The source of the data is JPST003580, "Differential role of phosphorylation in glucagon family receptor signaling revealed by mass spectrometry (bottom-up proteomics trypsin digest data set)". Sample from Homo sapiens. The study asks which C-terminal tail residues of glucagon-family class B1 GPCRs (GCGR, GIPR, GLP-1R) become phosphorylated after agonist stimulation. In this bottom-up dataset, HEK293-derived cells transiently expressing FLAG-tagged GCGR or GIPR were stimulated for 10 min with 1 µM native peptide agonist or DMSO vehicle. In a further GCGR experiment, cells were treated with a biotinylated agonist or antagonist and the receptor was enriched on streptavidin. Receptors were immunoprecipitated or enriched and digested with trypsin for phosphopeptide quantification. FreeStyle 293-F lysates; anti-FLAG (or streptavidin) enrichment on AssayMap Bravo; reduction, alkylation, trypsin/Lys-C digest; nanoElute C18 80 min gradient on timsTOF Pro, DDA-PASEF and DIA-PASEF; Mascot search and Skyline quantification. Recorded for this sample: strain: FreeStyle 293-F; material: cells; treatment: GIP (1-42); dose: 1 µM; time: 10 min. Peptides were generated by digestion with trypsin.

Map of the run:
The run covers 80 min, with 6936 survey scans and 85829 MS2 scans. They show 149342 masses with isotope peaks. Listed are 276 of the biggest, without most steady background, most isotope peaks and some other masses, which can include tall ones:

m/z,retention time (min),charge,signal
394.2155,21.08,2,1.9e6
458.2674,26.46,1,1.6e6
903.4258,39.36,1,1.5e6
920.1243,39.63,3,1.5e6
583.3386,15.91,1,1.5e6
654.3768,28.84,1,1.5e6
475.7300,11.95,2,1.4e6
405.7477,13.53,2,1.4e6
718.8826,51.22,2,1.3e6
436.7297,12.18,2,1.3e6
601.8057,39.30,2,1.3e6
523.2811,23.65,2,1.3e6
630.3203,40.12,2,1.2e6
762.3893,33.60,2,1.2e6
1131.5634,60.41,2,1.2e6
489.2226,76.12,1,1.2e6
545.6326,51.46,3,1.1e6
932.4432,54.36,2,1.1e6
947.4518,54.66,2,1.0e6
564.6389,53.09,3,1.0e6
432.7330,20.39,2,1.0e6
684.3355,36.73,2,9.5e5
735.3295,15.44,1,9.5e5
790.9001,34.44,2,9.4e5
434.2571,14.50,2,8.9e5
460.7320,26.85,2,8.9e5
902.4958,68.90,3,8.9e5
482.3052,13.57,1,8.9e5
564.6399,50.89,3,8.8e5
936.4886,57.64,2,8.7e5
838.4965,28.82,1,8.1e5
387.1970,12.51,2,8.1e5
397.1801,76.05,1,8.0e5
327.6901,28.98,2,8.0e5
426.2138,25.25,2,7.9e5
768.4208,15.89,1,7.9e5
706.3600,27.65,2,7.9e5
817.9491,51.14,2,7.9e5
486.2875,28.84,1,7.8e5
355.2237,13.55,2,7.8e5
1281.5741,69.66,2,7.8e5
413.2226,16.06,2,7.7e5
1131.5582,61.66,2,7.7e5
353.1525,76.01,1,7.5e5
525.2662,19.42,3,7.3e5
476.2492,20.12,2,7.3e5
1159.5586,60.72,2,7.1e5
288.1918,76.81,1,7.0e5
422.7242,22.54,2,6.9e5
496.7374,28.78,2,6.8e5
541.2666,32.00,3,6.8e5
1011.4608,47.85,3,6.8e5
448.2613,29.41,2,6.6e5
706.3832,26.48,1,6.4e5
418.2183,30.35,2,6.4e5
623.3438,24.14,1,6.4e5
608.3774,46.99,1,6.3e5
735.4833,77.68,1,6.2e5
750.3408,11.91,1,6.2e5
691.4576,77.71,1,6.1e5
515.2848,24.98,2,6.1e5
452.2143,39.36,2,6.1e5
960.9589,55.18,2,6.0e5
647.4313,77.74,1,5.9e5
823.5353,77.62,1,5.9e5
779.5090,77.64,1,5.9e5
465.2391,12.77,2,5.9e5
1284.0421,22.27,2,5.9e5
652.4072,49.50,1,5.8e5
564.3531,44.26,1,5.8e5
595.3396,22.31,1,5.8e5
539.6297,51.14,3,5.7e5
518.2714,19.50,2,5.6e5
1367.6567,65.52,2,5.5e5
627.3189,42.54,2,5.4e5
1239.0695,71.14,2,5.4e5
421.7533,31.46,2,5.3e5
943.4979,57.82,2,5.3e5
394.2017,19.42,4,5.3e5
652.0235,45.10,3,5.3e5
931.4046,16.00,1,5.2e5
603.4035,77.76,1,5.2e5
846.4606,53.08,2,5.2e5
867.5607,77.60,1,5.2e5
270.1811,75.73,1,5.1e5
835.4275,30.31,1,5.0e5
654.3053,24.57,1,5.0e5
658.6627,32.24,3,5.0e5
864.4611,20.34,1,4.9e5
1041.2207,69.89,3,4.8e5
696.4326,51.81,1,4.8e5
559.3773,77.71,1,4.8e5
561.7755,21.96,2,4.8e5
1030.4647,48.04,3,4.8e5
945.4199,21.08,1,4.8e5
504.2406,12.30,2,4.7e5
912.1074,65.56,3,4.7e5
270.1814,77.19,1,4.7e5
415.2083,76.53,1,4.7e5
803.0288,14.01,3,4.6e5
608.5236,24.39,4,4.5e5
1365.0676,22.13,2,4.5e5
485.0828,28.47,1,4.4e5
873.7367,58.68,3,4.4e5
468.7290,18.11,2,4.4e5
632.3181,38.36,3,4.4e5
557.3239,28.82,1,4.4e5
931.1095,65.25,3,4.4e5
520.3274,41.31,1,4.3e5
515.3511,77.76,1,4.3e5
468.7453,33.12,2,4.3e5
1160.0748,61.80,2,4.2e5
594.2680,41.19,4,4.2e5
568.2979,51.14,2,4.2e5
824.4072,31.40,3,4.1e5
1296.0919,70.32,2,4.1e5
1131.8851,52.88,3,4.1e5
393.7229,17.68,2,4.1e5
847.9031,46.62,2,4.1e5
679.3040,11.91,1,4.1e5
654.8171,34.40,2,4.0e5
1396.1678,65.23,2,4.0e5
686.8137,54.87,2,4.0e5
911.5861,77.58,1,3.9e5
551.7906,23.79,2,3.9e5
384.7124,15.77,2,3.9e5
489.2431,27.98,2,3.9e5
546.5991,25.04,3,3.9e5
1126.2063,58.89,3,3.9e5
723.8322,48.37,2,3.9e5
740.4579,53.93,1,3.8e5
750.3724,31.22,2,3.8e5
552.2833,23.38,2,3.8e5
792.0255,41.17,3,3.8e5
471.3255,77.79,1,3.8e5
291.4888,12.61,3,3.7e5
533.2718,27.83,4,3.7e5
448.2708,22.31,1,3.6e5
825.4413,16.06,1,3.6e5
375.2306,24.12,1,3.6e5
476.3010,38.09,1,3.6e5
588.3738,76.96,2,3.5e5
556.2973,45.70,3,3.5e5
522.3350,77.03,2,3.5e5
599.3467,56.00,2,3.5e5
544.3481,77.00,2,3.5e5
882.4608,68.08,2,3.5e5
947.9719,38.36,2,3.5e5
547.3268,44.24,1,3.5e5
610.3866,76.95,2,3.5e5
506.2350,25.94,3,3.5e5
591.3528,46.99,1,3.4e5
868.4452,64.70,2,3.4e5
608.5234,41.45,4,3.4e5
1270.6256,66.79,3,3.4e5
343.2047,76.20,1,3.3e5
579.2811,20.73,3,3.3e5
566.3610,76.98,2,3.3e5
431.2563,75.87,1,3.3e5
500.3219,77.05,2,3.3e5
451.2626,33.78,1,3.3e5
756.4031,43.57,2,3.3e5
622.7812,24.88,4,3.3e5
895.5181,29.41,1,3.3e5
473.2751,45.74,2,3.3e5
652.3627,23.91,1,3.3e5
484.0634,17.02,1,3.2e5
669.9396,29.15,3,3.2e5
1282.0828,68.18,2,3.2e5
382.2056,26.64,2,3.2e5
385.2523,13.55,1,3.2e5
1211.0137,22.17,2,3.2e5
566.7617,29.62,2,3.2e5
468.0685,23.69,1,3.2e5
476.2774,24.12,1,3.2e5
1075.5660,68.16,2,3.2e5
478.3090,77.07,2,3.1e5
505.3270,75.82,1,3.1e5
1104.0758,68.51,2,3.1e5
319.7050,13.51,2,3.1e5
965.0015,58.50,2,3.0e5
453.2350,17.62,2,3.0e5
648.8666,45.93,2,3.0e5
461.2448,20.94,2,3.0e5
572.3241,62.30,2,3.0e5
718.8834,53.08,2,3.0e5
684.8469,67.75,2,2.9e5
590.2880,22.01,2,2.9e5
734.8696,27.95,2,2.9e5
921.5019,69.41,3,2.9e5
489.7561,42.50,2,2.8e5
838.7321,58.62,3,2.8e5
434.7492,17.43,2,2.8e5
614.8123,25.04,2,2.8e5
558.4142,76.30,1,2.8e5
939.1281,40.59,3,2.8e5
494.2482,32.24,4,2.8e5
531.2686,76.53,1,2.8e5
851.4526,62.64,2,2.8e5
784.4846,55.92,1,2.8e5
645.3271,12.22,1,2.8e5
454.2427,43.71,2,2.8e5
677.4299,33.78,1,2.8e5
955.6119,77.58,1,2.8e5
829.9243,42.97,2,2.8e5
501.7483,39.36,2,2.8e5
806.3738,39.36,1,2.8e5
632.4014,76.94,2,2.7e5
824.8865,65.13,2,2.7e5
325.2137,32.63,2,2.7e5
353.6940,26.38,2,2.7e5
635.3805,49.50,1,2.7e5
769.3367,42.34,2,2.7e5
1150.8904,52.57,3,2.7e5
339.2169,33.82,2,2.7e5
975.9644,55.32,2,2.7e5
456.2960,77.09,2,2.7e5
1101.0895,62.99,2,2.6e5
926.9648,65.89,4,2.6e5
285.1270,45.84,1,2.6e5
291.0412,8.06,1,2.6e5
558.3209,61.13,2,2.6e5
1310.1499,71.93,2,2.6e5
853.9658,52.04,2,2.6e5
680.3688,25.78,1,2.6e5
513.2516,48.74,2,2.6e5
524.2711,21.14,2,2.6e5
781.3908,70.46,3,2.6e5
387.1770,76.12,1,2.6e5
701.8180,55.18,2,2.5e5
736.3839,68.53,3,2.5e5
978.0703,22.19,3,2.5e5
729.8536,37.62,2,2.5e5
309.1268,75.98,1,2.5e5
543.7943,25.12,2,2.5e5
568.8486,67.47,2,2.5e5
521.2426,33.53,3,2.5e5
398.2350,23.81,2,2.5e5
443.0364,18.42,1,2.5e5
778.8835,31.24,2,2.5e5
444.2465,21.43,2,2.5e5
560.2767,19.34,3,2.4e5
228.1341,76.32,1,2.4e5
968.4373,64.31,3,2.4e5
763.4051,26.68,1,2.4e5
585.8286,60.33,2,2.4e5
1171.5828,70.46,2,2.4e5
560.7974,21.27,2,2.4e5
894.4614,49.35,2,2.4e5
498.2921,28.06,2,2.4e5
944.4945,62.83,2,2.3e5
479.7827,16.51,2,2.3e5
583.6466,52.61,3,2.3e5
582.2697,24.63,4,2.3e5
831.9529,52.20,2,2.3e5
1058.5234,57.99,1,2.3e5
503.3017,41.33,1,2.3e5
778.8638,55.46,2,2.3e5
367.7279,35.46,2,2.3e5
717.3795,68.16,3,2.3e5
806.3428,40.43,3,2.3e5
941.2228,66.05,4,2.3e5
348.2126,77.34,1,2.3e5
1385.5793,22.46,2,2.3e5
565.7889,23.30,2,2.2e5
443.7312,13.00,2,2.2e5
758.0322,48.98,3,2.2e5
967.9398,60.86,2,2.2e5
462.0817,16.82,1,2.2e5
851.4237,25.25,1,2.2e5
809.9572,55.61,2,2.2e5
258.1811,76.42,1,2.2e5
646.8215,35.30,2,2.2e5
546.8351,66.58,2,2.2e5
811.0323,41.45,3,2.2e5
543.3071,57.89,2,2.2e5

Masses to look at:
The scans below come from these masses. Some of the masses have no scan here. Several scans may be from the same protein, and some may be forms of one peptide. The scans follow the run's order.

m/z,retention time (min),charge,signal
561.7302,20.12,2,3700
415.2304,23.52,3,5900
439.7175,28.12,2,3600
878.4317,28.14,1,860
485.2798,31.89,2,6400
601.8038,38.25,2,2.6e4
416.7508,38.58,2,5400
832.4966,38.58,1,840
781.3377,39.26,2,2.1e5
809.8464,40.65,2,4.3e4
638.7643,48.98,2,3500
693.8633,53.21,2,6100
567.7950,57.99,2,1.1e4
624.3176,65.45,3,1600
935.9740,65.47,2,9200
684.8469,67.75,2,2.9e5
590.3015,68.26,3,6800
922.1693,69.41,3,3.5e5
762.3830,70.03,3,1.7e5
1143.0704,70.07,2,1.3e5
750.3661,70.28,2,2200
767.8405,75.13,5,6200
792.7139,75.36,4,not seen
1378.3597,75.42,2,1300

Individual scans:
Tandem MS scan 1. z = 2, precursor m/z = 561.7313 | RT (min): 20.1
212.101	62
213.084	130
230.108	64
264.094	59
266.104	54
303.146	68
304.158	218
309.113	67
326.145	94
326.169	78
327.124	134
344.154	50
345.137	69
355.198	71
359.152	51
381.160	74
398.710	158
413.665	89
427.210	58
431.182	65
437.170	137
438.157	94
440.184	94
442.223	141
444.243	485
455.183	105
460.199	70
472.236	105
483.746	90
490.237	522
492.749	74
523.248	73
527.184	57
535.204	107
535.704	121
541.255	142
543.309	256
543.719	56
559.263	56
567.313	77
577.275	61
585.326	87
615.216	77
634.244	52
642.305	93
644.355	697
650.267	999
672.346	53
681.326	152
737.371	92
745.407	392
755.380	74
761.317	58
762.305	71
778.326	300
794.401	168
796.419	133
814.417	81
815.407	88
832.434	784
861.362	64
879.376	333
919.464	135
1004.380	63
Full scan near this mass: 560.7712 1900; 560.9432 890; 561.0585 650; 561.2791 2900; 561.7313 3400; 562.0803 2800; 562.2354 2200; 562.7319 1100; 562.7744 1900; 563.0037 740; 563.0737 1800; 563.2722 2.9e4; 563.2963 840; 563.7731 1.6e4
Shortlist:
1. ENTQC[Carbamidomethyl]WER (prob. 99%)
Source protein: Gastric inhibitory polypeptide receptor (GIPR, P48546)
Fragment matches: 304.158: y2 | 326.145: internal NTQ-H2O | 327.124: b3-H2O | 344.154: internal NTQ | 345.137: b3 | 381.160: y5-NH3²⁺ | 431.182: y6-H2O²⁺ | 440.184: y6²⁺ | 455.183: b4-H2O | 472.236: y3-H2O | 490.237: y3 | 615.216: b5-H2O | 650.267: y4 | 778.326: y5 | 861.362: y6-H2O | 879.376: y6

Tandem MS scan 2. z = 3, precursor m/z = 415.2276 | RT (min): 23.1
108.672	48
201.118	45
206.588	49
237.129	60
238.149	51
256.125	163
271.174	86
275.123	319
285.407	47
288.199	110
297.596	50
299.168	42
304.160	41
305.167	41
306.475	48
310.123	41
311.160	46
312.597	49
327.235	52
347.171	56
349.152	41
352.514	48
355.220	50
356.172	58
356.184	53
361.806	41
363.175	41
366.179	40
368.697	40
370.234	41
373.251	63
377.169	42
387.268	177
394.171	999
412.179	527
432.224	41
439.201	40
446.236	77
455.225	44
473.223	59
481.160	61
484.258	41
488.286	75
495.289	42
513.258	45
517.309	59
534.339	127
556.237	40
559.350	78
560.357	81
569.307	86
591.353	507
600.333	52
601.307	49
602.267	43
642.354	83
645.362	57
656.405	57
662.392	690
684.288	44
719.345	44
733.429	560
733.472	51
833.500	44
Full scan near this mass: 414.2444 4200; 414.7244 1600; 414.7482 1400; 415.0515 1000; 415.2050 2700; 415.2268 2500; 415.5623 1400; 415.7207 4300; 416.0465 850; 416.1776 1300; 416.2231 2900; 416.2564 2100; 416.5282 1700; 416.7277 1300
Shortlist:
1. HHHVAAGFVLR (prob. 99%)
Source protein: Gastric inhibitory polypeptide receptor (GIPR, P48546)
Fragment matches: 256.125: b4²⁺ | 271.174: y2-NH3 | 275.123: b2 | 288.199: y2 | 299.168: internal VAAG | 304.160: internal GFV | 387.268: y3 | 394.171: b3-H2O | 412.179: b3 | 517.309: y4-NH3 | 534.339: y4 | 591.353: y5 | 645.362: y6-NH3 | 662.392: y6 | 733.429: y7

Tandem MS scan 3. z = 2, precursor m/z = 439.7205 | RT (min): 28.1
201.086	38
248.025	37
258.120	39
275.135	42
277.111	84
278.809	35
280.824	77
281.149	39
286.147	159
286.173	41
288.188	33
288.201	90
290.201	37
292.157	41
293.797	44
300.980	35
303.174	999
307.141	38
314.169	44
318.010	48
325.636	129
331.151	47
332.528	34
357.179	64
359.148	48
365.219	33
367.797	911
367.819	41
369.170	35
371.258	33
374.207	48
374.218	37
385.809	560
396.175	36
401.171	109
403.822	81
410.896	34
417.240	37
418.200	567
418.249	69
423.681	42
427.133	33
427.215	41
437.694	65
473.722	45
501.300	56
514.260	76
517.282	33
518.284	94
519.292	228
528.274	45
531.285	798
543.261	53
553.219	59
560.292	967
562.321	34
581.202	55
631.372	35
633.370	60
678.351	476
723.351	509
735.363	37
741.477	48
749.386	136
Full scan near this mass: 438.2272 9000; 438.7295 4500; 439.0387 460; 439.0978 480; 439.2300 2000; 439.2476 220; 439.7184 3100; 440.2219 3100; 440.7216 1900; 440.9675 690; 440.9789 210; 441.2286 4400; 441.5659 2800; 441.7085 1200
Shortlist:
1. EAFLDQR (prob. 99%)
Source protein: Gastric inhibitory polypeptide receptor (GIPR, P48546)
Fragment matches: 201.086: b2 | 286.147: y2-NH3 | 303.174: y2 | 401.171: y3-NH3 | 418.200: y3 | 514.260: y4-NH3 | 531.285: y4 | 678.351: y5 | 749.386: y6

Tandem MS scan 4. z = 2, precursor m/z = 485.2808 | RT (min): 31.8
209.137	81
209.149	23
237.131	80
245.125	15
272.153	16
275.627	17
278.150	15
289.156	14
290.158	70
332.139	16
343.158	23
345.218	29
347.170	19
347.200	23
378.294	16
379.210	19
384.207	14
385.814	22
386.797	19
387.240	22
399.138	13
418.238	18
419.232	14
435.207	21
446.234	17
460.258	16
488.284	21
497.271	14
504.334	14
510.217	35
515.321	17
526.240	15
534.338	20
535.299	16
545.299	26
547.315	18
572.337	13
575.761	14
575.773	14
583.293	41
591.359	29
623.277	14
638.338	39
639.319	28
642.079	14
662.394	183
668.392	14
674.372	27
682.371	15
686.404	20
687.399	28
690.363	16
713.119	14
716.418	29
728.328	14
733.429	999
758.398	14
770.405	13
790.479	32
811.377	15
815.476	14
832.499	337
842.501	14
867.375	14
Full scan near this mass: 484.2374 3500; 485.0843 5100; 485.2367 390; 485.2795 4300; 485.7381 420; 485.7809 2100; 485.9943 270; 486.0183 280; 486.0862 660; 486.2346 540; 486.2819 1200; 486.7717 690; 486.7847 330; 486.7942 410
Compared with scan 2, the neutral mass is about 274.11 Da lighter. Shared peaks include scan 2's y4, y5, y6 and y7.
Shortlist:
1. HVAAGFVLR (prob. 99%)
Source protein: Gastric inhibitory polypeptide receptor (GIPR, P48546)
Fragment matches: 209.137: a2 | 237.131: b2 | 290.158: b3-H2O | 347.170: internal AAGF | 379.210: b4 | 534.338: y4 | 583.293: b6 | 591.359: y5 | 662.394: y6 | 682.371: b7 | 716.418: y7-NH3 | 733.429: y7 | 815.476: y8-NH3 | 832.499: y8

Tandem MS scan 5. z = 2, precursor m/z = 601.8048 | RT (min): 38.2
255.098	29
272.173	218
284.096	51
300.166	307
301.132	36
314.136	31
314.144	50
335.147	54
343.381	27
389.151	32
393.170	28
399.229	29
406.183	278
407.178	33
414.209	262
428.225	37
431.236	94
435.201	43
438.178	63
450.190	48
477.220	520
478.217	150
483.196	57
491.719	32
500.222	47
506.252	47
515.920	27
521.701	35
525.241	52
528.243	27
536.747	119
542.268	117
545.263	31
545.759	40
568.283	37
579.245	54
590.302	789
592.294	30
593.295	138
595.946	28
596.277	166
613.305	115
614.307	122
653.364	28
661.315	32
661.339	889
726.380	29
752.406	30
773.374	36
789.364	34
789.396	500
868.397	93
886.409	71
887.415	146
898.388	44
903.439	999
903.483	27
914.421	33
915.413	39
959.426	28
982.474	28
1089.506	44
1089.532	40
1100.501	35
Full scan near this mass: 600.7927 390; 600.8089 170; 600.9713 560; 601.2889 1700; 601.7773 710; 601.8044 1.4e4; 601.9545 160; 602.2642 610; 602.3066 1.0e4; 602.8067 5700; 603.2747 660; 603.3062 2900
Shortlist:
1. LWNQALAAC[Carbamidomethyl]R (prob. 99%)
Source protein: Gastric inhibitory polypeptide receptor (GIPR, P48546)
Fragment matches: 272.173: a2 | 300.166: b2 | 314.144: internal NQA | 335.147: y2 | 406.183: y3 | 414.209: b3 | 477.220: y4 | 500.222: internal WNQA | 525.241: b4-NH3 | 536.747: y9-NH3²⁺ | 542.268: b4 | 545.263: y9²⁺ | 545.759: y9²⁺+i | 590.302: y5 | 593.295: prec-NH3²⁺ | 596.277: b5-NH3 | 613.305: b5 | 661.339: y6 | 726.380: b6 | 789.396: y7 | 886.409: y8-NH3 | 903.439: y8 | 1089.506: y9

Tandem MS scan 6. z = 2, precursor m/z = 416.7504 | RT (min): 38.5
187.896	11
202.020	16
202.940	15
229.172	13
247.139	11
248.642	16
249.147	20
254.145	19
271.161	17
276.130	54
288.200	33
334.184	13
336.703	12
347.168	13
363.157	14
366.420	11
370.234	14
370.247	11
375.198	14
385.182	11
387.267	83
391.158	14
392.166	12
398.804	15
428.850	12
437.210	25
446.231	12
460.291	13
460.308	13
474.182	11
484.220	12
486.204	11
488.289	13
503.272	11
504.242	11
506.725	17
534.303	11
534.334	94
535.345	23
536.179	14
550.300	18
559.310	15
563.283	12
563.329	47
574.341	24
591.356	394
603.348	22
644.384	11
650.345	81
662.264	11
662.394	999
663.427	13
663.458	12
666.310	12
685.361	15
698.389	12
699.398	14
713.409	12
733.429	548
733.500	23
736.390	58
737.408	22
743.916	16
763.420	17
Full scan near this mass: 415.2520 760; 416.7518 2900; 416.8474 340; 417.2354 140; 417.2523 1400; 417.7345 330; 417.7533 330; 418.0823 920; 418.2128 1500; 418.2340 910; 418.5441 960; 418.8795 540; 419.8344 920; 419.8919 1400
Against scan 4, the neutral mass is about 137.06 Da lighter. The peaks in common include scan 4's y4, y5, y6 and y7. Shifted by that mass: scan 4's b6 to 446.231 (b5 here).
Shortlist:
1. VAAGFVLR (prob. 99%)
Source protein: Gastric inhibitory polypeptide receptor (GIPR, P48546)
Fragment matches: 276.130: internal AGF | 288.200: y2 | 347.168: internal AAGF | 375.198: internal AGFV | 387.267: y3 | 446.231: b5 | 534.334: y4 | 591.356: y5 | 662.394: y6 | 733.429: y7

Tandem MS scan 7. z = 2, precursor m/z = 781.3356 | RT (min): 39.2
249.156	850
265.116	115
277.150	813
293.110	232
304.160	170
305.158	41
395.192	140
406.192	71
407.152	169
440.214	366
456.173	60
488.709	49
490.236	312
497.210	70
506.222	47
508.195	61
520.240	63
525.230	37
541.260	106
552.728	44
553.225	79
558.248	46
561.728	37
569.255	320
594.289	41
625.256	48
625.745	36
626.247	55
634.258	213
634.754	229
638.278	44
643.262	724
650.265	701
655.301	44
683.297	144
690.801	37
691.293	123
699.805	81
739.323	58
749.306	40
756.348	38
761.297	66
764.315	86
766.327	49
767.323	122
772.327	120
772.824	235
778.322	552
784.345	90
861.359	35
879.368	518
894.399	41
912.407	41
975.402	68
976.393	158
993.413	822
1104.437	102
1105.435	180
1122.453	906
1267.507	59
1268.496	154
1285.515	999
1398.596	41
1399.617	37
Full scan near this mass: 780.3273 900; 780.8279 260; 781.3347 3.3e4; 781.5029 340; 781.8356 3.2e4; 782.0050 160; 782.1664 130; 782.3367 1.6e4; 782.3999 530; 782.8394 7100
Compared with scan 1, the neutral mass is about 439.21 Da heavier. Recurring here: that scan's y2, y3, y4, y5 and y6. Shifted by that mass: that scan's b3 to 784.345 (b6 here).
Shortlist:
1. YLYENTQC[Carbamidomethyl]WER (prob. 99%)
Source protein: Gastric inhibitory polypeptide receptor (GIPR, P48546)
Fragment matches: 249.156: a2 | 265.116: internal YE-CO | 277.150: b2 | 293.110: internal YE | 304.160: y2 | 406.192: internal LYE | 407.152: internal YEN | 440.214: b3 | 490.236: y3 | 497.210: y7²⁺ | 508.195: internal YENT | 541.260: a4 | 552.728: y8-H2O²⁺ | 561.728: y8²⁺ | 569.255: b4 | 634.258: y9-H2O²⁺ | 634.754: y9-NH3²⁺ | 643.262: y9²⁺ | 650.265: y4 | 655.301: a5 | 683.297: b5 | 690.801: y10-H2O²⁺ | 691.293: y10-NH3²⁺ | 699.805: y10²⁺ | 756.348: a6 | 761.297: y5-NH3 | 766.327: b6-H2O | 767.323: b6-NH3 | 772.327: prec-H2O²⁺ | 772.824: prec-NH3²⁺ | 778.322: y5 | 784.345: b6 | 861.359: y6-H2O | 879.368: y6 | 894.399: b7-H2O | 912.407: b7 | 975.402: y7-H2O | 976.393: y7-NH3 | 993.413: y7 | 1104.437: y8-H2O | 1105.435: y8-NH3 | 1122.453: y8 | 1267.507: y9-H2O | 1268.496: y9-NH3 | 1285.515: y9 | 1398.596: y10

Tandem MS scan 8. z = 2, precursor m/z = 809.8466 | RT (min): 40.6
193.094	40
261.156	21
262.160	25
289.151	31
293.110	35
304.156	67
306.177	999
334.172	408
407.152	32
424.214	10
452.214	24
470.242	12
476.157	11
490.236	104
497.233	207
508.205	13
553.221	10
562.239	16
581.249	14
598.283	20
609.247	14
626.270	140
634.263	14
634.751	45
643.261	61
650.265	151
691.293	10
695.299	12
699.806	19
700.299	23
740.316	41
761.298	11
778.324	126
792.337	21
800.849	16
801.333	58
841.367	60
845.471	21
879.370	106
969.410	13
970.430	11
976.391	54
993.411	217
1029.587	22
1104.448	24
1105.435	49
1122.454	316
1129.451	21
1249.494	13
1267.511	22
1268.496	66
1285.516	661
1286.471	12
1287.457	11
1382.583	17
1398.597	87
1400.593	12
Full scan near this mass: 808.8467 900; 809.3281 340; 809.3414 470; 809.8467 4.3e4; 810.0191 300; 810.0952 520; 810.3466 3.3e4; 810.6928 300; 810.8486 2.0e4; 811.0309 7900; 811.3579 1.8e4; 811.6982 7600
Relative to scan 7, this peptide measures about 57.02 Da heavier. The peaks in common include that scan's y5, y6, y7, y8, y9, y9²⁺, y10 and y10²⁺. Moved by the same mass: scan 7's b2 to 334.172, b3 to 497.233, b4 to 626.270, b5 to 740.316, b6 to 841.367.
Shortlist:
1. [Carbamidomethyl]-YLYENTQC[Carbamidomethyl]WER (prob. 85%)
Source protein: Gastric inhibitory polypeptide receptor (GIPR, P48546)
Fragment matches: 193.094: a1 | 293.110: internal YE | 304.156: y2 | 306.177: a2 | 334.172: b2 | 407.152: internal YEN | 476.157: internal C[Carbamidomethyl]WE | 490.236: y3 | 497.233: b3 | 553.221: y8-NH3²⁺ | 598.283: a4 | 626.270: b4 | 634.263: y9-H2O²⁺ | 634.751: y9-NH3²⁺ | 643.261: y9²⁺ | 650.265: y4 | 691.293: y10-NH3²⁺ | 699.806: y10²⁺ | 740.316: b5 | 761.298: y5-NH3 | 778.324: y5 | 801.333: prec-NH3²⁺ | 841.367: b6 | 879.370: y6 | 976.391: y7-NH3 | 993.411: y7 | 1104.448: y8-H2O | 1105.435: y8-NH3 | 1122.454: y8 | 1129.451: b8 | 1267.511: y9-H2O | 1268.496: y9-NH3 | 1285.516: y9 | 1398.597: y10

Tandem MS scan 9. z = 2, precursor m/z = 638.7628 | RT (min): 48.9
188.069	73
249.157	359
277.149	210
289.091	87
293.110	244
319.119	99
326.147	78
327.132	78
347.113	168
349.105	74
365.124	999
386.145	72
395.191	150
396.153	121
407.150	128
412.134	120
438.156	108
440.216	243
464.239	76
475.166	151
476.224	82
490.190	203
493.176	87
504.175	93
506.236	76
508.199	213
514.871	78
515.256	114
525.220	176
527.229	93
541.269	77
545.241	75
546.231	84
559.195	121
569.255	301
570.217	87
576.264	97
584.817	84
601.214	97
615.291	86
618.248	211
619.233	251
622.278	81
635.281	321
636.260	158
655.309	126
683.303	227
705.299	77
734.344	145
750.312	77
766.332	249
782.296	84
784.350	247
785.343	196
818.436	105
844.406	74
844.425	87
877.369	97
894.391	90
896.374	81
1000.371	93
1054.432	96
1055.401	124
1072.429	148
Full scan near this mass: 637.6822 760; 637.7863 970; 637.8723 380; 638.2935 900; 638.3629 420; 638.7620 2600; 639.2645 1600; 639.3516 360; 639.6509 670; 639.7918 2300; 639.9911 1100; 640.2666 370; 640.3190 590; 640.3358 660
Relative to scan 7, this peptide measures about 285.15 Da lighter. Recurring here: scan 7's b2, b3, b4, b5 and b6. Shifted by that mass: scan 7's y4 to 365.124 (y2 here), y5 to 493.176 (y3 here), y9 to 1000.371 (y7 here).
Shortlist:
1. YLYENTQC[Carbamidomethyl]W (prob. 99%)
Source protein: Gastric inhibitory polypeptide receptor (GIPR, P48546)
Fragment matches: 249.157: a2 | 277.149: b2 | 347.113: y2-H2O | 365.124: y2 | 407.150: internal YEN | 440.216: b3 | 493.176: y3 | 508.199: internal YENT | 569.255: b4 | 683.303: b5 | 766.332: b6-H2O | 784.350: b6 | 894.391: b7-H2O | 1000.371: y7 | 1054.432: b8-H2O | 1055.401: b8-NH3 | 1072.429: b8

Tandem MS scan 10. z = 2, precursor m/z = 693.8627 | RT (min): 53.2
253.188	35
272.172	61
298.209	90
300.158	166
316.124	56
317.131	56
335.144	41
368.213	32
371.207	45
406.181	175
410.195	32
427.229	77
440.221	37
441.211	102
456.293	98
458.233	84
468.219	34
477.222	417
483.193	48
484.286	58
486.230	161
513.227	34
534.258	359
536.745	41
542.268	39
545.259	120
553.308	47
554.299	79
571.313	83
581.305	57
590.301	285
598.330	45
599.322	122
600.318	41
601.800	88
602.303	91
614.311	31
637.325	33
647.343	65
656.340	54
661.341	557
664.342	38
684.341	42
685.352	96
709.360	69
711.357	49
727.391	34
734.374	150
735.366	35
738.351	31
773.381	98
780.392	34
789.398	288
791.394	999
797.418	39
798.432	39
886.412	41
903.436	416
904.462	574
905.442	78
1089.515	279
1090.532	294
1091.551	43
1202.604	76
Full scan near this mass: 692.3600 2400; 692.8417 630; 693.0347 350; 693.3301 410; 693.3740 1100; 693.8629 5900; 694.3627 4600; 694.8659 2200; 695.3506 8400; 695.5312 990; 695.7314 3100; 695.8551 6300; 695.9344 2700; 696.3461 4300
Relative to scan 5, the neutral mass is about 184.12 Da heavier. Shared peaks include scan 5's y3, y4, y5, y6, y7, y8, y9 and y9²⁺. Moved by the same mass: that scan's b2 to 484.286 (b4 here), b3 to 598.330 (b5 here), b5 to 797.418 (b7 here).
Shortlist:
1. LALWNQALAAC[Carbamidomethyl]R (prob. 99%)
Source protein: Gastric inhibitory polypeptide receptor (GIPR, P48546)
Fragment matches: 298.209: b3 | 335.144: y2 | 406.181: y3 | 456.293: a4 | 477.222: y4 | 484.286: b4 | 536.745: y9-NH3²⁺ | 542.268: internal LWNQ | 545.259: y9²⁺ | 581.305: b5-NH3 | 590.301: y5 | 598.330: b5 | 601.800: y10²⁺ | 602.303: y10²⁺+i | 637.325: y11²⁺ | 661.341: y6 | 685.352: prec-NH3²⁺ | 709.360: b6-NH3 | 780.392: b7-NH3 | 789.398: y7 | 797.418: b7 | 886.412: y8-NH3 | 903.436: y8 | 1089.515: y9 | 1202.604: y10

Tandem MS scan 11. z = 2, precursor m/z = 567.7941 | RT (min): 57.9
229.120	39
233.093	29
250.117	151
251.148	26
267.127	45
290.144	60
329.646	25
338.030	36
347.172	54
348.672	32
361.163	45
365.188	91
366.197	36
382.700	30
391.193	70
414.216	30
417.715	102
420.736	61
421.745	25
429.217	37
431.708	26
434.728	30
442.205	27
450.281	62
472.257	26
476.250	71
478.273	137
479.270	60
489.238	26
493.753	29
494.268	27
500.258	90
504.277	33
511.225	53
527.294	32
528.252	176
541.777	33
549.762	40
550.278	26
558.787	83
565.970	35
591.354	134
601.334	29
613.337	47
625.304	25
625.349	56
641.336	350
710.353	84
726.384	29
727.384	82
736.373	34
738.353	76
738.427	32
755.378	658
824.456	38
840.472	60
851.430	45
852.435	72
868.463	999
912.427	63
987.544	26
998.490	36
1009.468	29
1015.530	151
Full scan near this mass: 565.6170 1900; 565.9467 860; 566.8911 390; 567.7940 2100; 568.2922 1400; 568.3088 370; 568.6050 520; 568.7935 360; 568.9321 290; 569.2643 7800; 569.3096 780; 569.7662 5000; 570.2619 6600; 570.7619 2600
Shortlist:
1. NYIHINLFT (prob. 99%)
Source protein: Gastric inhibitory polypeptide receptor (GIPR, P48546)
Fragment matches: 250.117: a2 | 251.148: internal IH | 365.188: internal HIN | 391.193: b3 | 420.736: y7-NH3²⁺ | 476.250: y4-H2O | 478.273: internal IHIN | 500.258: a4 | 511.225: b4-NH3 | 527.294: internal YIHI | 528.252: b4 | 558.787: prec-H2O²⁺ | 613.337: a5 | 641.336: b5 | 726.384: y6-H2O | 727.384: a6 | 738.353: b6-NH3 | 755.378: b6 | 840.472: a7 | 851.430: b7-NH3 | 868.463: b7 | 1015.530: b8

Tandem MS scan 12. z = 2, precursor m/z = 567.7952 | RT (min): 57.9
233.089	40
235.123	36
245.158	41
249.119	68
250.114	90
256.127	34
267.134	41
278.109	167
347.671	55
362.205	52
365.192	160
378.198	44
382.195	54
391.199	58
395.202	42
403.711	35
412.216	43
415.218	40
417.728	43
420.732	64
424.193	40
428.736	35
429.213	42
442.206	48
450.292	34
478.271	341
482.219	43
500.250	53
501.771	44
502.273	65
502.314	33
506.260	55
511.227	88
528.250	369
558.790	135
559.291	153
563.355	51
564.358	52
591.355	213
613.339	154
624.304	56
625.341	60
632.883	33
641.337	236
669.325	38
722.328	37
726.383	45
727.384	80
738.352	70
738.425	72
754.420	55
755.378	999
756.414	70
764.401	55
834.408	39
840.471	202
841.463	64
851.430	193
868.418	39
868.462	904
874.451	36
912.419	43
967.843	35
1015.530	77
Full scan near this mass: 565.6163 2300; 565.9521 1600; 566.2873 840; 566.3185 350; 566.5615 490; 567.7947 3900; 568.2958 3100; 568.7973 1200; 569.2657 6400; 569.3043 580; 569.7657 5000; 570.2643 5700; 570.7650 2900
Same precursor as scan 11 and at about the same time. Recurring here: scan 11's b3, b4, b5, b6, b7 and b8.
Shortlist:
1. NYIHINLFT (prob. 99%)
Source protein: Gastric inhibitory polypeptide receptor (GIPR, P48546)
Fragment matches: 249.119: y2-H2O | 250.114: a2 | 267.134: y2 | 278.109: b2 | 362.205: y3-H2O | 365.192: internal HIN | 378.198: b6²⁺ | 391.199: b3 | 420.732: y7-NH3²⁺ | 478.271: internal IHIN | 501.771: y8-H2O²⁺ | 502.273: y8-NH3²⁺ | 511.227: b4-NH3 | 528.250: b4 | 558.790: prec-H2O²⁺ | 559.291: prec-NH3²⁺ | 613.339: a5 | 624.304: b5-NH3 | 641.337: b5 | 726.383: y6-H2O | 727.384: y6-NH3 | 738.352: b6-NH3 | 755.378: b6 | 840.471: y7-NH3 | 851.430: b7-NH3 | 868.462: b7 | 1015.530: b8

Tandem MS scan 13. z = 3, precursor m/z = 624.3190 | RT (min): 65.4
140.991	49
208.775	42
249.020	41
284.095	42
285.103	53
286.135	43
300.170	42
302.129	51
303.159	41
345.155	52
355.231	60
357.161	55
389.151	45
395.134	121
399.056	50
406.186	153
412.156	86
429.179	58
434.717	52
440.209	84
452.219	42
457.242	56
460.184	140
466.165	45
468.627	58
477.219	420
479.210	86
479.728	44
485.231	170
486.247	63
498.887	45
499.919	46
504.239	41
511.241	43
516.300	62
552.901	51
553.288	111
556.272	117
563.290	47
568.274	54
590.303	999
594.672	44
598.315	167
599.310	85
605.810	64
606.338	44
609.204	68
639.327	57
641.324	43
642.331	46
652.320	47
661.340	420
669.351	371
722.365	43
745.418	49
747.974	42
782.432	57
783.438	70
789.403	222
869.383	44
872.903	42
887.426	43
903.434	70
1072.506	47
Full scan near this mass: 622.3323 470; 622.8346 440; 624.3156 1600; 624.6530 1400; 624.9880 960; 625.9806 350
Relative to scan 10, this peptide measures about 484.22 Da heavier. The peaks in common include scan 10's y3, y4, y5, y6, y7 and y8. Shifted by that mass: that scan's b3 to 782.432 (b8 here).
Shortlist:
1. LGDQALALWNQALAAC[Carbamidomethyl]R (prob. 99%)
Source protein: Gastric inhibitory polypeptide receptor (GIPR, P48546)
Fragment matches: 286.135: b3 | 300.170: internal LW | 389.151: y3-NH3 | 406.186: y3 | 452.219: y8²⁺ | 477.219: y4 | 485.231: b5 | 590.303: y5 | 598.315: b6 | 652.320: b7-NH3 | 661.340: y6 | 669.351: b7 | 782.432: b8 | 789.403: y7 | 903.434: y8

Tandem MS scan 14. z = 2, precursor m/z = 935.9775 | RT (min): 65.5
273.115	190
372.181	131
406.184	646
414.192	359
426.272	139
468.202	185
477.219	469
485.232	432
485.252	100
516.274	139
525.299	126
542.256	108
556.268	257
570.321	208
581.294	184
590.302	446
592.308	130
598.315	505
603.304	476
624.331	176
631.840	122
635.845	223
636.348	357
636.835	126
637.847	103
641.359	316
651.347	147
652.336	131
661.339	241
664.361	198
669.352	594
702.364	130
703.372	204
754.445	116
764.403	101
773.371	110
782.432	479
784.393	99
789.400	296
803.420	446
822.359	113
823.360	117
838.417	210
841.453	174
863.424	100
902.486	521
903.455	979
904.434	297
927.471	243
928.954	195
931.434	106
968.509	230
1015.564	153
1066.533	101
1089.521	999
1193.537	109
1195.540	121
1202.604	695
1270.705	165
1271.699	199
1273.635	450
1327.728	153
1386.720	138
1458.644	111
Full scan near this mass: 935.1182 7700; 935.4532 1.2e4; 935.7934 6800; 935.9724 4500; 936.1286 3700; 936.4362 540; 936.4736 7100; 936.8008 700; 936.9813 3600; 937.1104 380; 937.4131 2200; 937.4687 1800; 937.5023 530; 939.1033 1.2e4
Same neutral mass as scan 13, at another charge and at about the same time. Shared peaks include that scan's b6, b7, b8, y3, y4, y5, y6 and y7.
Shortlist:
1. LGDQALALWNQALAAC[Carbamidomethyl]R (prob. 99%)
Source protein: Gastric inhibitory polypeptide receptor (GIPR, P48546)
Fragment matches: 406.184: y3 | 414.192: b4 | 468.202: b5-NH3 | 477.219: y4 | 485.232: b5 | 570.321: a6 | 581.294: b6-NH3 | 590.302: y5 | 598.315: b6 | 641.359: a7 | 651.347: b7-H2O | 661.339: y6 | 669.352: b7 | 754.445: a8 | 782.432: b8 | 789.400: y7 | 927.471: prec-NH3²⁺ | 968.509: b9 | 1089.521: y9 | 1202.604: y10 | 1273.635: y11 | 1386.720: y12

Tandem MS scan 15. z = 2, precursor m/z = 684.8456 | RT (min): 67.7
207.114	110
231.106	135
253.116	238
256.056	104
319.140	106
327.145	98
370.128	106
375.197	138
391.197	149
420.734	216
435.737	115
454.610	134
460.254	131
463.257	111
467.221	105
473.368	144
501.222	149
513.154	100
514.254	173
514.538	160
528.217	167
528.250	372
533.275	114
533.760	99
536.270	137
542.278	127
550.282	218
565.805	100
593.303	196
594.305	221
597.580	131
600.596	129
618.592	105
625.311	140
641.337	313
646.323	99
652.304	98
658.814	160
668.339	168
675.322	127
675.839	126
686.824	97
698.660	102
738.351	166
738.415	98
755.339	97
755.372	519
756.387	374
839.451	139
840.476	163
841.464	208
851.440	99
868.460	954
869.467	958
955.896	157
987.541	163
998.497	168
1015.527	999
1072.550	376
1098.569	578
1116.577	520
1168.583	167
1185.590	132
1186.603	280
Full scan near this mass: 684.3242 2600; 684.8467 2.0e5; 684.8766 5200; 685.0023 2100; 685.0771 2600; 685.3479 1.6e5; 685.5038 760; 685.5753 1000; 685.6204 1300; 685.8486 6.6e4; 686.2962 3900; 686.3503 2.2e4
Compared with scan 12, the neutral mass is about 234.10 Da heavier. The peaks in common include that scan's b3, b4, b5, b6, b7 and b8. Moved by the same mass: scan 12's y2 to 501.222 (y4 here).
Shortlist:
1. NYIHINLFTSF (prob. 99%)
Source protein: Gastric inhibitory polypeptide receptor (GIPR, P48546)
Fragment matches: 253.116: y2 | 375.197: internal NLF | 391.197: b3 | 501.222: y4 | 528.250: b4 | 550.282: b9-NH3²⁺ | 593.303: b10-H2O²⁺ | 641.337: b5 | 675.839: prec-H2O²⁺ | 738.351: b6-NH3 | 755.372: b6 | 851.440: b7-NH3 | 868.460: b7 | 869.467: b7+i | 998.497: b8-NH3 | 1015.527: b8 | 1098.569: b9-H2O | 1116.577: b9 | 1185.590: b10-H2O

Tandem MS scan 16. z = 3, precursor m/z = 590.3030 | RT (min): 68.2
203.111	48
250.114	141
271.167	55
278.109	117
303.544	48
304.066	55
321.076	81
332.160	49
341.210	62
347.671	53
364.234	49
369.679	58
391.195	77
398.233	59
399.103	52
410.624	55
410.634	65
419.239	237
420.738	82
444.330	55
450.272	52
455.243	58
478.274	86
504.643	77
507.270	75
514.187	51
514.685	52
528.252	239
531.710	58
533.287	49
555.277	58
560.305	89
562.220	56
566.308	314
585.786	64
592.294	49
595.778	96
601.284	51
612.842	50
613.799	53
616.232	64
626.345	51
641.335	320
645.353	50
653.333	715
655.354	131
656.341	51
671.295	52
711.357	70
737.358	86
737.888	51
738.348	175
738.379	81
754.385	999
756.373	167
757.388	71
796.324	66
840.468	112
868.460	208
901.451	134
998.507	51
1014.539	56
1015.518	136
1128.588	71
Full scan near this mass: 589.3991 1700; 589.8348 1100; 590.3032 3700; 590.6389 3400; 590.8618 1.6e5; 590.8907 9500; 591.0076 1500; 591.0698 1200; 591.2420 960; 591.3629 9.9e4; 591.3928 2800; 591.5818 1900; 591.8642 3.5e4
Relative to scan 15, this peptide measures about 400.21 Da heavier. The peaks in common include scan 15's b3, b4, b5, b7 and b8. Moved by the same mass: that scan's y2 to 653.333 (y5 here), y4 to 901.451 (y7 here).
Shortlist:
1. NYIHINLFTSFMLR (prob. 99%)
Source protein: Gastric inhibitory polypeptide receptor (GIPR, P48546)
Fragment matches: 250.114: a2 | 278.109: b2 | 364.234: internal IHI | 369.679: b6-NH3²⁺ | 391.195: b3 | 419.239: y3 | 478.274: internal IHIN | 528.252: b4 | 566.308: y4 | 641.335: b5 | 653.333: y5 | 737.358: y6-NH3 | 737.888: y12-NH3²⁺ | 738.348: b6-NH3 | 754.385: y6 | 840.468: a7 | 868.460: b7 | 901.451: y7 | 998.507: b8-NH3 | 1014.539: y8 | 1015.518: b8 | 1128.588: y9

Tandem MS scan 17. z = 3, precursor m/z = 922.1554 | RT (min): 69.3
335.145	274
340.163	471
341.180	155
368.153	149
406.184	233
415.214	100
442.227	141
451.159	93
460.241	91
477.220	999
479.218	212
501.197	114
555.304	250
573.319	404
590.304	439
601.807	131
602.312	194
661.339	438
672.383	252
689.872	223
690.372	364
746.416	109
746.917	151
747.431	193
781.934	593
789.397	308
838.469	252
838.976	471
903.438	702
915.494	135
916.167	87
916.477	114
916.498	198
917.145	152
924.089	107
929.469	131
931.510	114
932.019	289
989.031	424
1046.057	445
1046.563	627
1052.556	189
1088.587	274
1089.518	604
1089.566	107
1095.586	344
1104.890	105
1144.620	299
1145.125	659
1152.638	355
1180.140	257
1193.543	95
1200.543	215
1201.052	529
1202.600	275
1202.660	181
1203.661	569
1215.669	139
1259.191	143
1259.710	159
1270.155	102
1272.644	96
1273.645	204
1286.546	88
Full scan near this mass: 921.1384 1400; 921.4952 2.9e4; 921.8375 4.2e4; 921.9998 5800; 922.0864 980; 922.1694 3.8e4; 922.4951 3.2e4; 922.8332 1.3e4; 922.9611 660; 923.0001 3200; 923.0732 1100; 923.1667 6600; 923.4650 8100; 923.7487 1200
Relative to scan 14, the neutral mass is about 893.50 Da heavier. Shared peaks include that scan's y3, y4, y5, y6, y7, y9, y10 and y11.
Shortlist:
1. LLPRPGPYLGDQALALWNQALAAC[Carbamidomethyl]R (prob. 90%)
Source protein: Gastric inhibitory polypeptide receptor (GIPR, P48546)
Fragment matches: 335.145: y2 | 406.184: y3 | 477.220: y4 | 590.304: y5 | 601.807: y10²⁺ | 602.312: y10²⁺+i | 661.339: y6 | 689.872: b13²⁺ | 690.372: b13²⁺+i | 746.416: b14²⁺ | 746.917: b14²⁺+i | 781.934: b15²⁺ | 789.397: y7 | 838.469: b16²⁺ | 838.976: b16²⁺+i | 903.438: y8 | 916.477: prec-NH3³⁺ | 931.510: b17²⁺ | 1052.556: b19²⁺ | 1089.518: y9 | 1144.620: b21²⁺ | 1145.125: b21²⁺+i | 1180.140: b22²⁺ | 1202.600: y10 | 1215.669: b23²⁺ | 1273.645: y11

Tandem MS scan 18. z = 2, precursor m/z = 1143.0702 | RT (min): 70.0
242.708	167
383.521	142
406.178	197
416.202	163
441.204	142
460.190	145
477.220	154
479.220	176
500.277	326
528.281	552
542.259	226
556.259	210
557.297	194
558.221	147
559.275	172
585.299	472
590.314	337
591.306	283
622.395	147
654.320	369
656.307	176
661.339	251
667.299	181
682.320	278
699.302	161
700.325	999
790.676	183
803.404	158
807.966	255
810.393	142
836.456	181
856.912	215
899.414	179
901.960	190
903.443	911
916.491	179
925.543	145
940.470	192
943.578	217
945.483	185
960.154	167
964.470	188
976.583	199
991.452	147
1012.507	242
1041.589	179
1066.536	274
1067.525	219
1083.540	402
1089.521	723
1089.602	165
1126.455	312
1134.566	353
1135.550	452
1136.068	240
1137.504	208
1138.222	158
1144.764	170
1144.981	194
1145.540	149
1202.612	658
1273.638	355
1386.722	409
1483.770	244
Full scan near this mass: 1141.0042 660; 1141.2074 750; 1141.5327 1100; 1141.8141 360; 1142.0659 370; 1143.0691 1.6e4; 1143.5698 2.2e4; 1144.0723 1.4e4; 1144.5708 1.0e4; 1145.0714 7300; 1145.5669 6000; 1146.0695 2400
Against scan 14, this peptide measures about 414.19 Da heavier. Shared peaks include that scan's y3, y4, y6, y9, y10, y11 and y12. Shifted by that mass: that scan's b5 to 899.414 (b9 here), b6 to 1012.507 (b10 here), b7 to 1083.540 (b11 here).
Shortlist:
1. PGPYLGDQALALWNQALAAC[Carbamidomethyl]R (prob. 99%)
Source protein: Gastric inhibitory polypeptide receptor (GIPR, P48546)
Fragment matches: 406.178: y3 | 460.190: y4-NH3 | 477.220: y4 | 528.281: b5 | 585.299: b6 | 661.339: y6 | 682.320: b7-H2O | 700.325: b7 | 899.414: b9 | 903.443: y8 | 1012.507: b10 | 1083.540: b11 | 1089.521: y9 | 1134.566: prec-NH3²⁺ | 1202.612: y10 | 1273.638: y11 | 1386.722: y12

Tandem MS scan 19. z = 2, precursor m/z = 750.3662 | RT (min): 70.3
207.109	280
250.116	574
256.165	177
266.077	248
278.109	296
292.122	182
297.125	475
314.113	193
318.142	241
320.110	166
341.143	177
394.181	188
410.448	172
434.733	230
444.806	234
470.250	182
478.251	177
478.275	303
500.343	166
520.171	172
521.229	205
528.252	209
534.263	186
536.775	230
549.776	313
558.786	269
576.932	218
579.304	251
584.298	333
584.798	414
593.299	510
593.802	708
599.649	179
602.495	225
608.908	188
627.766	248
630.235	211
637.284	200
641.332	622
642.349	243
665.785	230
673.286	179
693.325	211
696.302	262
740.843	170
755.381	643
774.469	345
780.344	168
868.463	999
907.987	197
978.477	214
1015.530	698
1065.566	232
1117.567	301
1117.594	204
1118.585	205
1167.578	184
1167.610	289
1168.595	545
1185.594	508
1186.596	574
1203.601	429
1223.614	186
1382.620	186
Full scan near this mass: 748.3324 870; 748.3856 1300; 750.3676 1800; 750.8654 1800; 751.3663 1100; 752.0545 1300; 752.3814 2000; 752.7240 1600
Relative to scan 15, the neutral mass is about 131.04 Da heavier. Recurring here: scan 15's b4, b5, b6, b7 and b8.
Shortlist:
1. NYIHINLFTSFM (prob. 99%)
Source protein: Gastric inhibitory polypeptide receptor (GIPR, P48546)
Fragment matches: 250.116: a2 | 278.109: b2 | 297.125: y2 | 434.733: b7²⁺ | 478.275: internal IHIN | 528.252: b4 | 549.776: b9-H2O²⁺ | 558.786: b9²⁺ | 593.299: b10-H2O²⁺ | 593.802: b10-NH3²⁺ | 641.332: b5 | 755.381: b6 | 868.463: b7 | 1015.530: b8 | 1185.594: b10-H2O | 1186.596: b10-NH3 | 1203.601: b10

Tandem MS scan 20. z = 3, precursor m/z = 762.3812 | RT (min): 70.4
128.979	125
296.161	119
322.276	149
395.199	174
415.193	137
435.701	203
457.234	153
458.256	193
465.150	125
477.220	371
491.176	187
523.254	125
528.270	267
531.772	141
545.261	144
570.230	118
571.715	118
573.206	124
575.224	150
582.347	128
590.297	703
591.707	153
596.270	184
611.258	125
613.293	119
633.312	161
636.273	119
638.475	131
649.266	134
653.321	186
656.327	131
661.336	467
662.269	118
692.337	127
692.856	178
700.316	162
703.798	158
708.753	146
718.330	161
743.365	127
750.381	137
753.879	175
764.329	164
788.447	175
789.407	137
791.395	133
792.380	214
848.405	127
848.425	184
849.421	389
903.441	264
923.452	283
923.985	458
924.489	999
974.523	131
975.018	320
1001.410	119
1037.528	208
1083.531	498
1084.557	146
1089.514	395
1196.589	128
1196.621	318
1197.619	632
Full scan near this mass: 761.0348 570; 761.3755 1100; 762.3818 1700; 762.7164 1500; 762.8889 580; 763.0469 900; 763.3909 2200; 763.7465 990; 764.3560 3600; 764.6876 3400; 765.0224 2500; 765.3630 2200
Same neutral mass as scan 18, in a different charge state and at about the same time. Recurring here: scan 18's b5, b7, b11, y4, y6, y8 and y9.
Shortlist:
1. PGPYLGDQALALWNQALAAC[Carbamidomethyl]R (prob. 90%)
Source protein: Gastric inhibitory polypeptide receptor (GIPR, P48546)
Fragment matches: 395.199: y7²⁺ | 415.193: b4 | 477.220: y4 | 528.270: b5 | 545.261: y9²⁺ | 590.297: y5 | 661.336: y6 | 700.316: b7 | 789.407: y7 | 903.441: y8 | 1083.531: b11 | 1089.514: y9 | 1196.621: b12

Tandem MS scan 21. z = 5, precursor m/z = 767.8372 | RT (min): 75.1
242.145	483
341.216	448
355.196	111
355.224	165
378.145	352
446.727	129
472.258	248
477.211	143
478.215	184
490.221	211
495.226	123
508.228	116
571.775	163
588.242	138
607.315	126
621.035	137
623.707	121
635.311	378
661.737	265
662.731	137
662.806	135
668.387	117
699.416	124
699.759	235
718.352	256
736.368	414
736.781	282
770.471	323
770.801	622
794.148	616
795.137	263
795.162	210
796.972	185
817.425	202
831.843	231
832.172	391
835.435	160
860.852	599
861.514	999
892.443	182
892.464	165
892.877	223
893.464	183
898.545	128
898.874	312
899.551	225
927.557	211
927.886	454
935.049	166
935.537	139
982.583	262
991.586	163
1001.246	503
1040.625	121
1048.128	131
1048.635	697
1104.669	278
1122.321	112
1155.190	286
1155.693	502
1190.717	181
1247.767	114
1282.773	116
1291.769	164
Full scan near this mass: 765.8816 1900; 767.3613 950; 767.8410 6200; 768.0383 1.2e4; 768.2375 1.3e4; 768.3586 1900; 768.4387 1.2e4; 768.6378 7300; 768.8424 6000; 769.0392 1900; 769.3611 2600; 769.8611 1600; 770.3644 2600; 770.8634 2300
Shortlist:
1. LQVMYTVGYSLSLATLLLALLILSLFRRLHC[Carbamidomethyl]TR (prob. 99%)
Source protein: Gastric inhibitory polypeptide receptor (GIPR, P48546)
Fragment matches: 242.145: b2 | 341.216: b3 | 472.258: b4 | 495.226: internal VMYT | 623.707: y15³⁺ | 635.311: b5 | 718.352: b6-H2O | 736.368: b6 | 736.781: y18³⁺ | 770.471: y19³⁺ | 770.801: y19³⁺+i | 794.148: y20³⁺ | 817.425: b7-H2O | 831.843: y21³⁺ | 832.172: y21³⁺+i | 835.435: b7 | 860.852: y22³⁺ | 892.464: b8 | 893.464: b8+i | 898.545: y23³⁺ | 898.874: y23³⁺+i | 899.551: y14²⁺ | 927.557: y24³⁺ | 927.886: y24³⁺+i | 935.049: y15²⁺ | 982.583: y16-H2O²⁺ | 991.586: y16²⁺ | 1048.128: y17²⁺ | 1104.669: y18²⁺ | 1155.190: y19²⁺ | 1155.693: y19²⁺+i | 1190.717: y20²⁺

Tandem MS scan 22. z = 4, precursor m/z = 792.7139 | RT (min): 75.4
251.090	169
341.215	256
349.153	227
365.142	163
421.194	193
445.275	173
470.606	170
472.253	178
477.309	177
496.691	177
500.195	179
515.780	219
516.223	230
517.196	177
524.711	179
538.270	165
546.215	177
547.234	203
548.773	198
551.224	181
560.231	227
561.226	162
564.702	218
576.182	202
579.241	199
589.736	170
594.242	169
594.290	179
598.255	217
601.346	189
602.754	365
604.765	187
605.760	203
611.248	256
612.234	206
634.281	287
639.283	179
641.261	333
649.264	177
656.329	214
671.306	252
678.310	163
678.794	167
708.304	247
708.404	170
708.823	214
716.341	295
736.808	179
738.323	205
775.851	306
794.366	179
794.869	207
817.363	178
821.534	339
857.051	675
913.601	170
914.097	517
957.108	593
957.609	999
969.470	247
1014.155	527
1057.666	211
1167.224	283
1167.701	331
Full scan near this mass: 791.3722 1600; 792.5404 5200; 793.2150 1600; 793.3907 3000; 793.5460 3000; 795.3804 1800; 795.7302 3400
Compared with scan 21, the neutral mass is about 667.32 Da lighter. Shared peaks include that scan's b3 and b4. Moved by the same mass, divided by the ion's charge: that scan's y19²⁺ to 821.534 (y14²⁺ here), y20²⁺ to 857.051 (y15²⁺ here).
Shortlist:
1. LQVMYTVGYSLSLATLLLALLILSLFRR (prob. 90%)
Source protein: Gastric inhibitory polypeptide receptor (GIPR, P48546)
Fragment matches: 341.215: b3 | 472.253: b4 | 821.534: y14²⁺ | 857.051: y15²⁺ | 913.601: y16²⁺ | 957.108: y17²⁺ | 957.609: y17²⁺+i

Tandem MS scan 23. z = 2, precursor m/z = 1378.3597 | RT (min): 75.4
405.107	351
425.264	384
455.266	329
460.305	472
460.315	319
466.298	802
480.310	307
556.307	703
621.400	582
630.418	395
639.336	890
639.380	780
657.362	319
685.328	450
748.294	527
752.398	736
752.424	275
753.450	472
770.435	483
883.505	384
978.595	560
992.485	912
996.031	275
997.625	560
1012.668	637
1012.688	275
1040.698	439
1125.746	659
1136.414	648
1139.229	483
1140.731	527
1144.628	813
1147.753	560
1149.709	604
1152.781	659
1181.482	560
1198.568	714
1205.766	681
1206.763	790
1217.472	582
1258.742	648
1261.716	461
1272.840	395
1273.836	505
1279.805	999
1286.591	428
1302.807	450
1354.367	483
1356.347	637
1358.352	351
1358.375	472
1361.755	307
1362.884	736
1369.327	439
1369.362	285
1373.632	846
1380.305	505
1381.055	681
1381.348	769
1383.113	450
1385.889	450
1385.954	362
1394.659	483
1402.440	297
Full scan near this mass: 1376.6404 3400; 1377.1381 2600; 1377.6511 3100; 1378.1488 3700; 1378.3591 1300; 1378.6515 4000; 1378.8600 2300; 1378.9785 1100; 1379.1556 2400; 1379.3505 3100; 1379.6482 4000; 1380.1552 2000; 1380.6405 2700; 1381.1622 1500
Shortlist:
1. TPILMTILINFLIFIRILGILLSK (prob. 90%)
Source protein: Gastric inhibitory polypeptide receptor (GIPR, P48546)
Fragment matches: 460.315: y4 | 630.418: y6 | 657.362: b6 | 978.595: b9-H2O | 1012.688: y9 | 1272.840: y11 | 1273.836: y11+i | 1369.362: prec-H2O²⁺

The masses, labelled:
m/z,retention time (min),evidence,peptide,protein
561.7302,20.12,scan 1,ENTQC[Carbamidomethyl]WER,GIPR
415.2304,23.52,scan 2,HHHVAAGFVLR,GIPR
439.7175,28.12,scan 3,EAFLDQR,GIPR
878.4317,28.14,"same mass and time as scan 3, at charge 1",EAFLDQR,GIPR
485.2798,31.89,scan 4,HVAAGFVLR,GIPR
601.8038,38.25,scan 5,LWNQALAAC[Carbamidomethyl]R,GIPR
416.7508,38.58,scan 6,VAAGFVLR,GIPR
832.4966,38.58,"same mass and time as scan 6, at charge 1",VAAGFVLR,GIPR
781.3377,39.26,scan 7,YLYENTQC[Carbamidomethyl]WER,GIPR
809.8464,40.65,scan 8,[Carbamidomethyl]-YLYENTQC[Carbamidomethyl]WER,GIPR
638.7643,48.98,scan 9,YLYENTQC[Carbamidomethyl]W,GIPR
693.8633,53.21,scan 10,LALWNQALAAC[Carbamidomethyl]R,GIPR
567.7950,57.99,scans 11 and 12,NYIHINLFT,GIPR
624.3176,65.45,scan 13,LGDQALALWNQALAAC[Carbamidomethyl]R,GIPR
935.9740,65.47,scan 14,LGDQALALWNQALAAC[Carbamidomethyl]R,GIPR
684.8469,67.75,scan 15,NYIHINLFTSF,GIPR
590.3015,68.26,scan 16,NYIHINLFTSFMLR,GIPR
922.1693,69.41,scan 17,LLPRPGPYLGDQALALWNQALAAC[Carbamidomethyl]R,GIPR
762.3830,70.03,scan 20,PGPYLGDQALALWNQALAAC[Carbamidomethyl]R,GIPR
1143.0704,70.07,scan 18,PGPYLGDQALALWNQALAAC[Carbamidomethyl]R,GIPR
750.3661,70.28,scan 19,NYIHINLFTSFM,GIPR
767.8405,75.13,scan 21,LQVMYTVGYSLSLATLLLALLILSLFRRLHC[Carbamidomethyl]TR,GIPR
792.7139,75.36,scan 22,LQVMYTVGYSLSLATLLLALLILSLFRR,GIPR
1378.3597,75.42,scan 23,TPILMTILINFLIFIRILGILLSK,GIPR

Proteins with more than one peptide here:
- Scans 1, 2, 3, 4, 5, 6, 7, 8, 9, 10, 11, 12, 13, 14, 15, 16, 17, 18, 19, 20, 21, 22 and 23: 19 peptides of Gastric inhibitory polypeptide receptor (GIPR, P48546). These scans cover residues 91-101, 125-131, 137-183, 193-217, 279-289 and 301-324 of its 466 residues.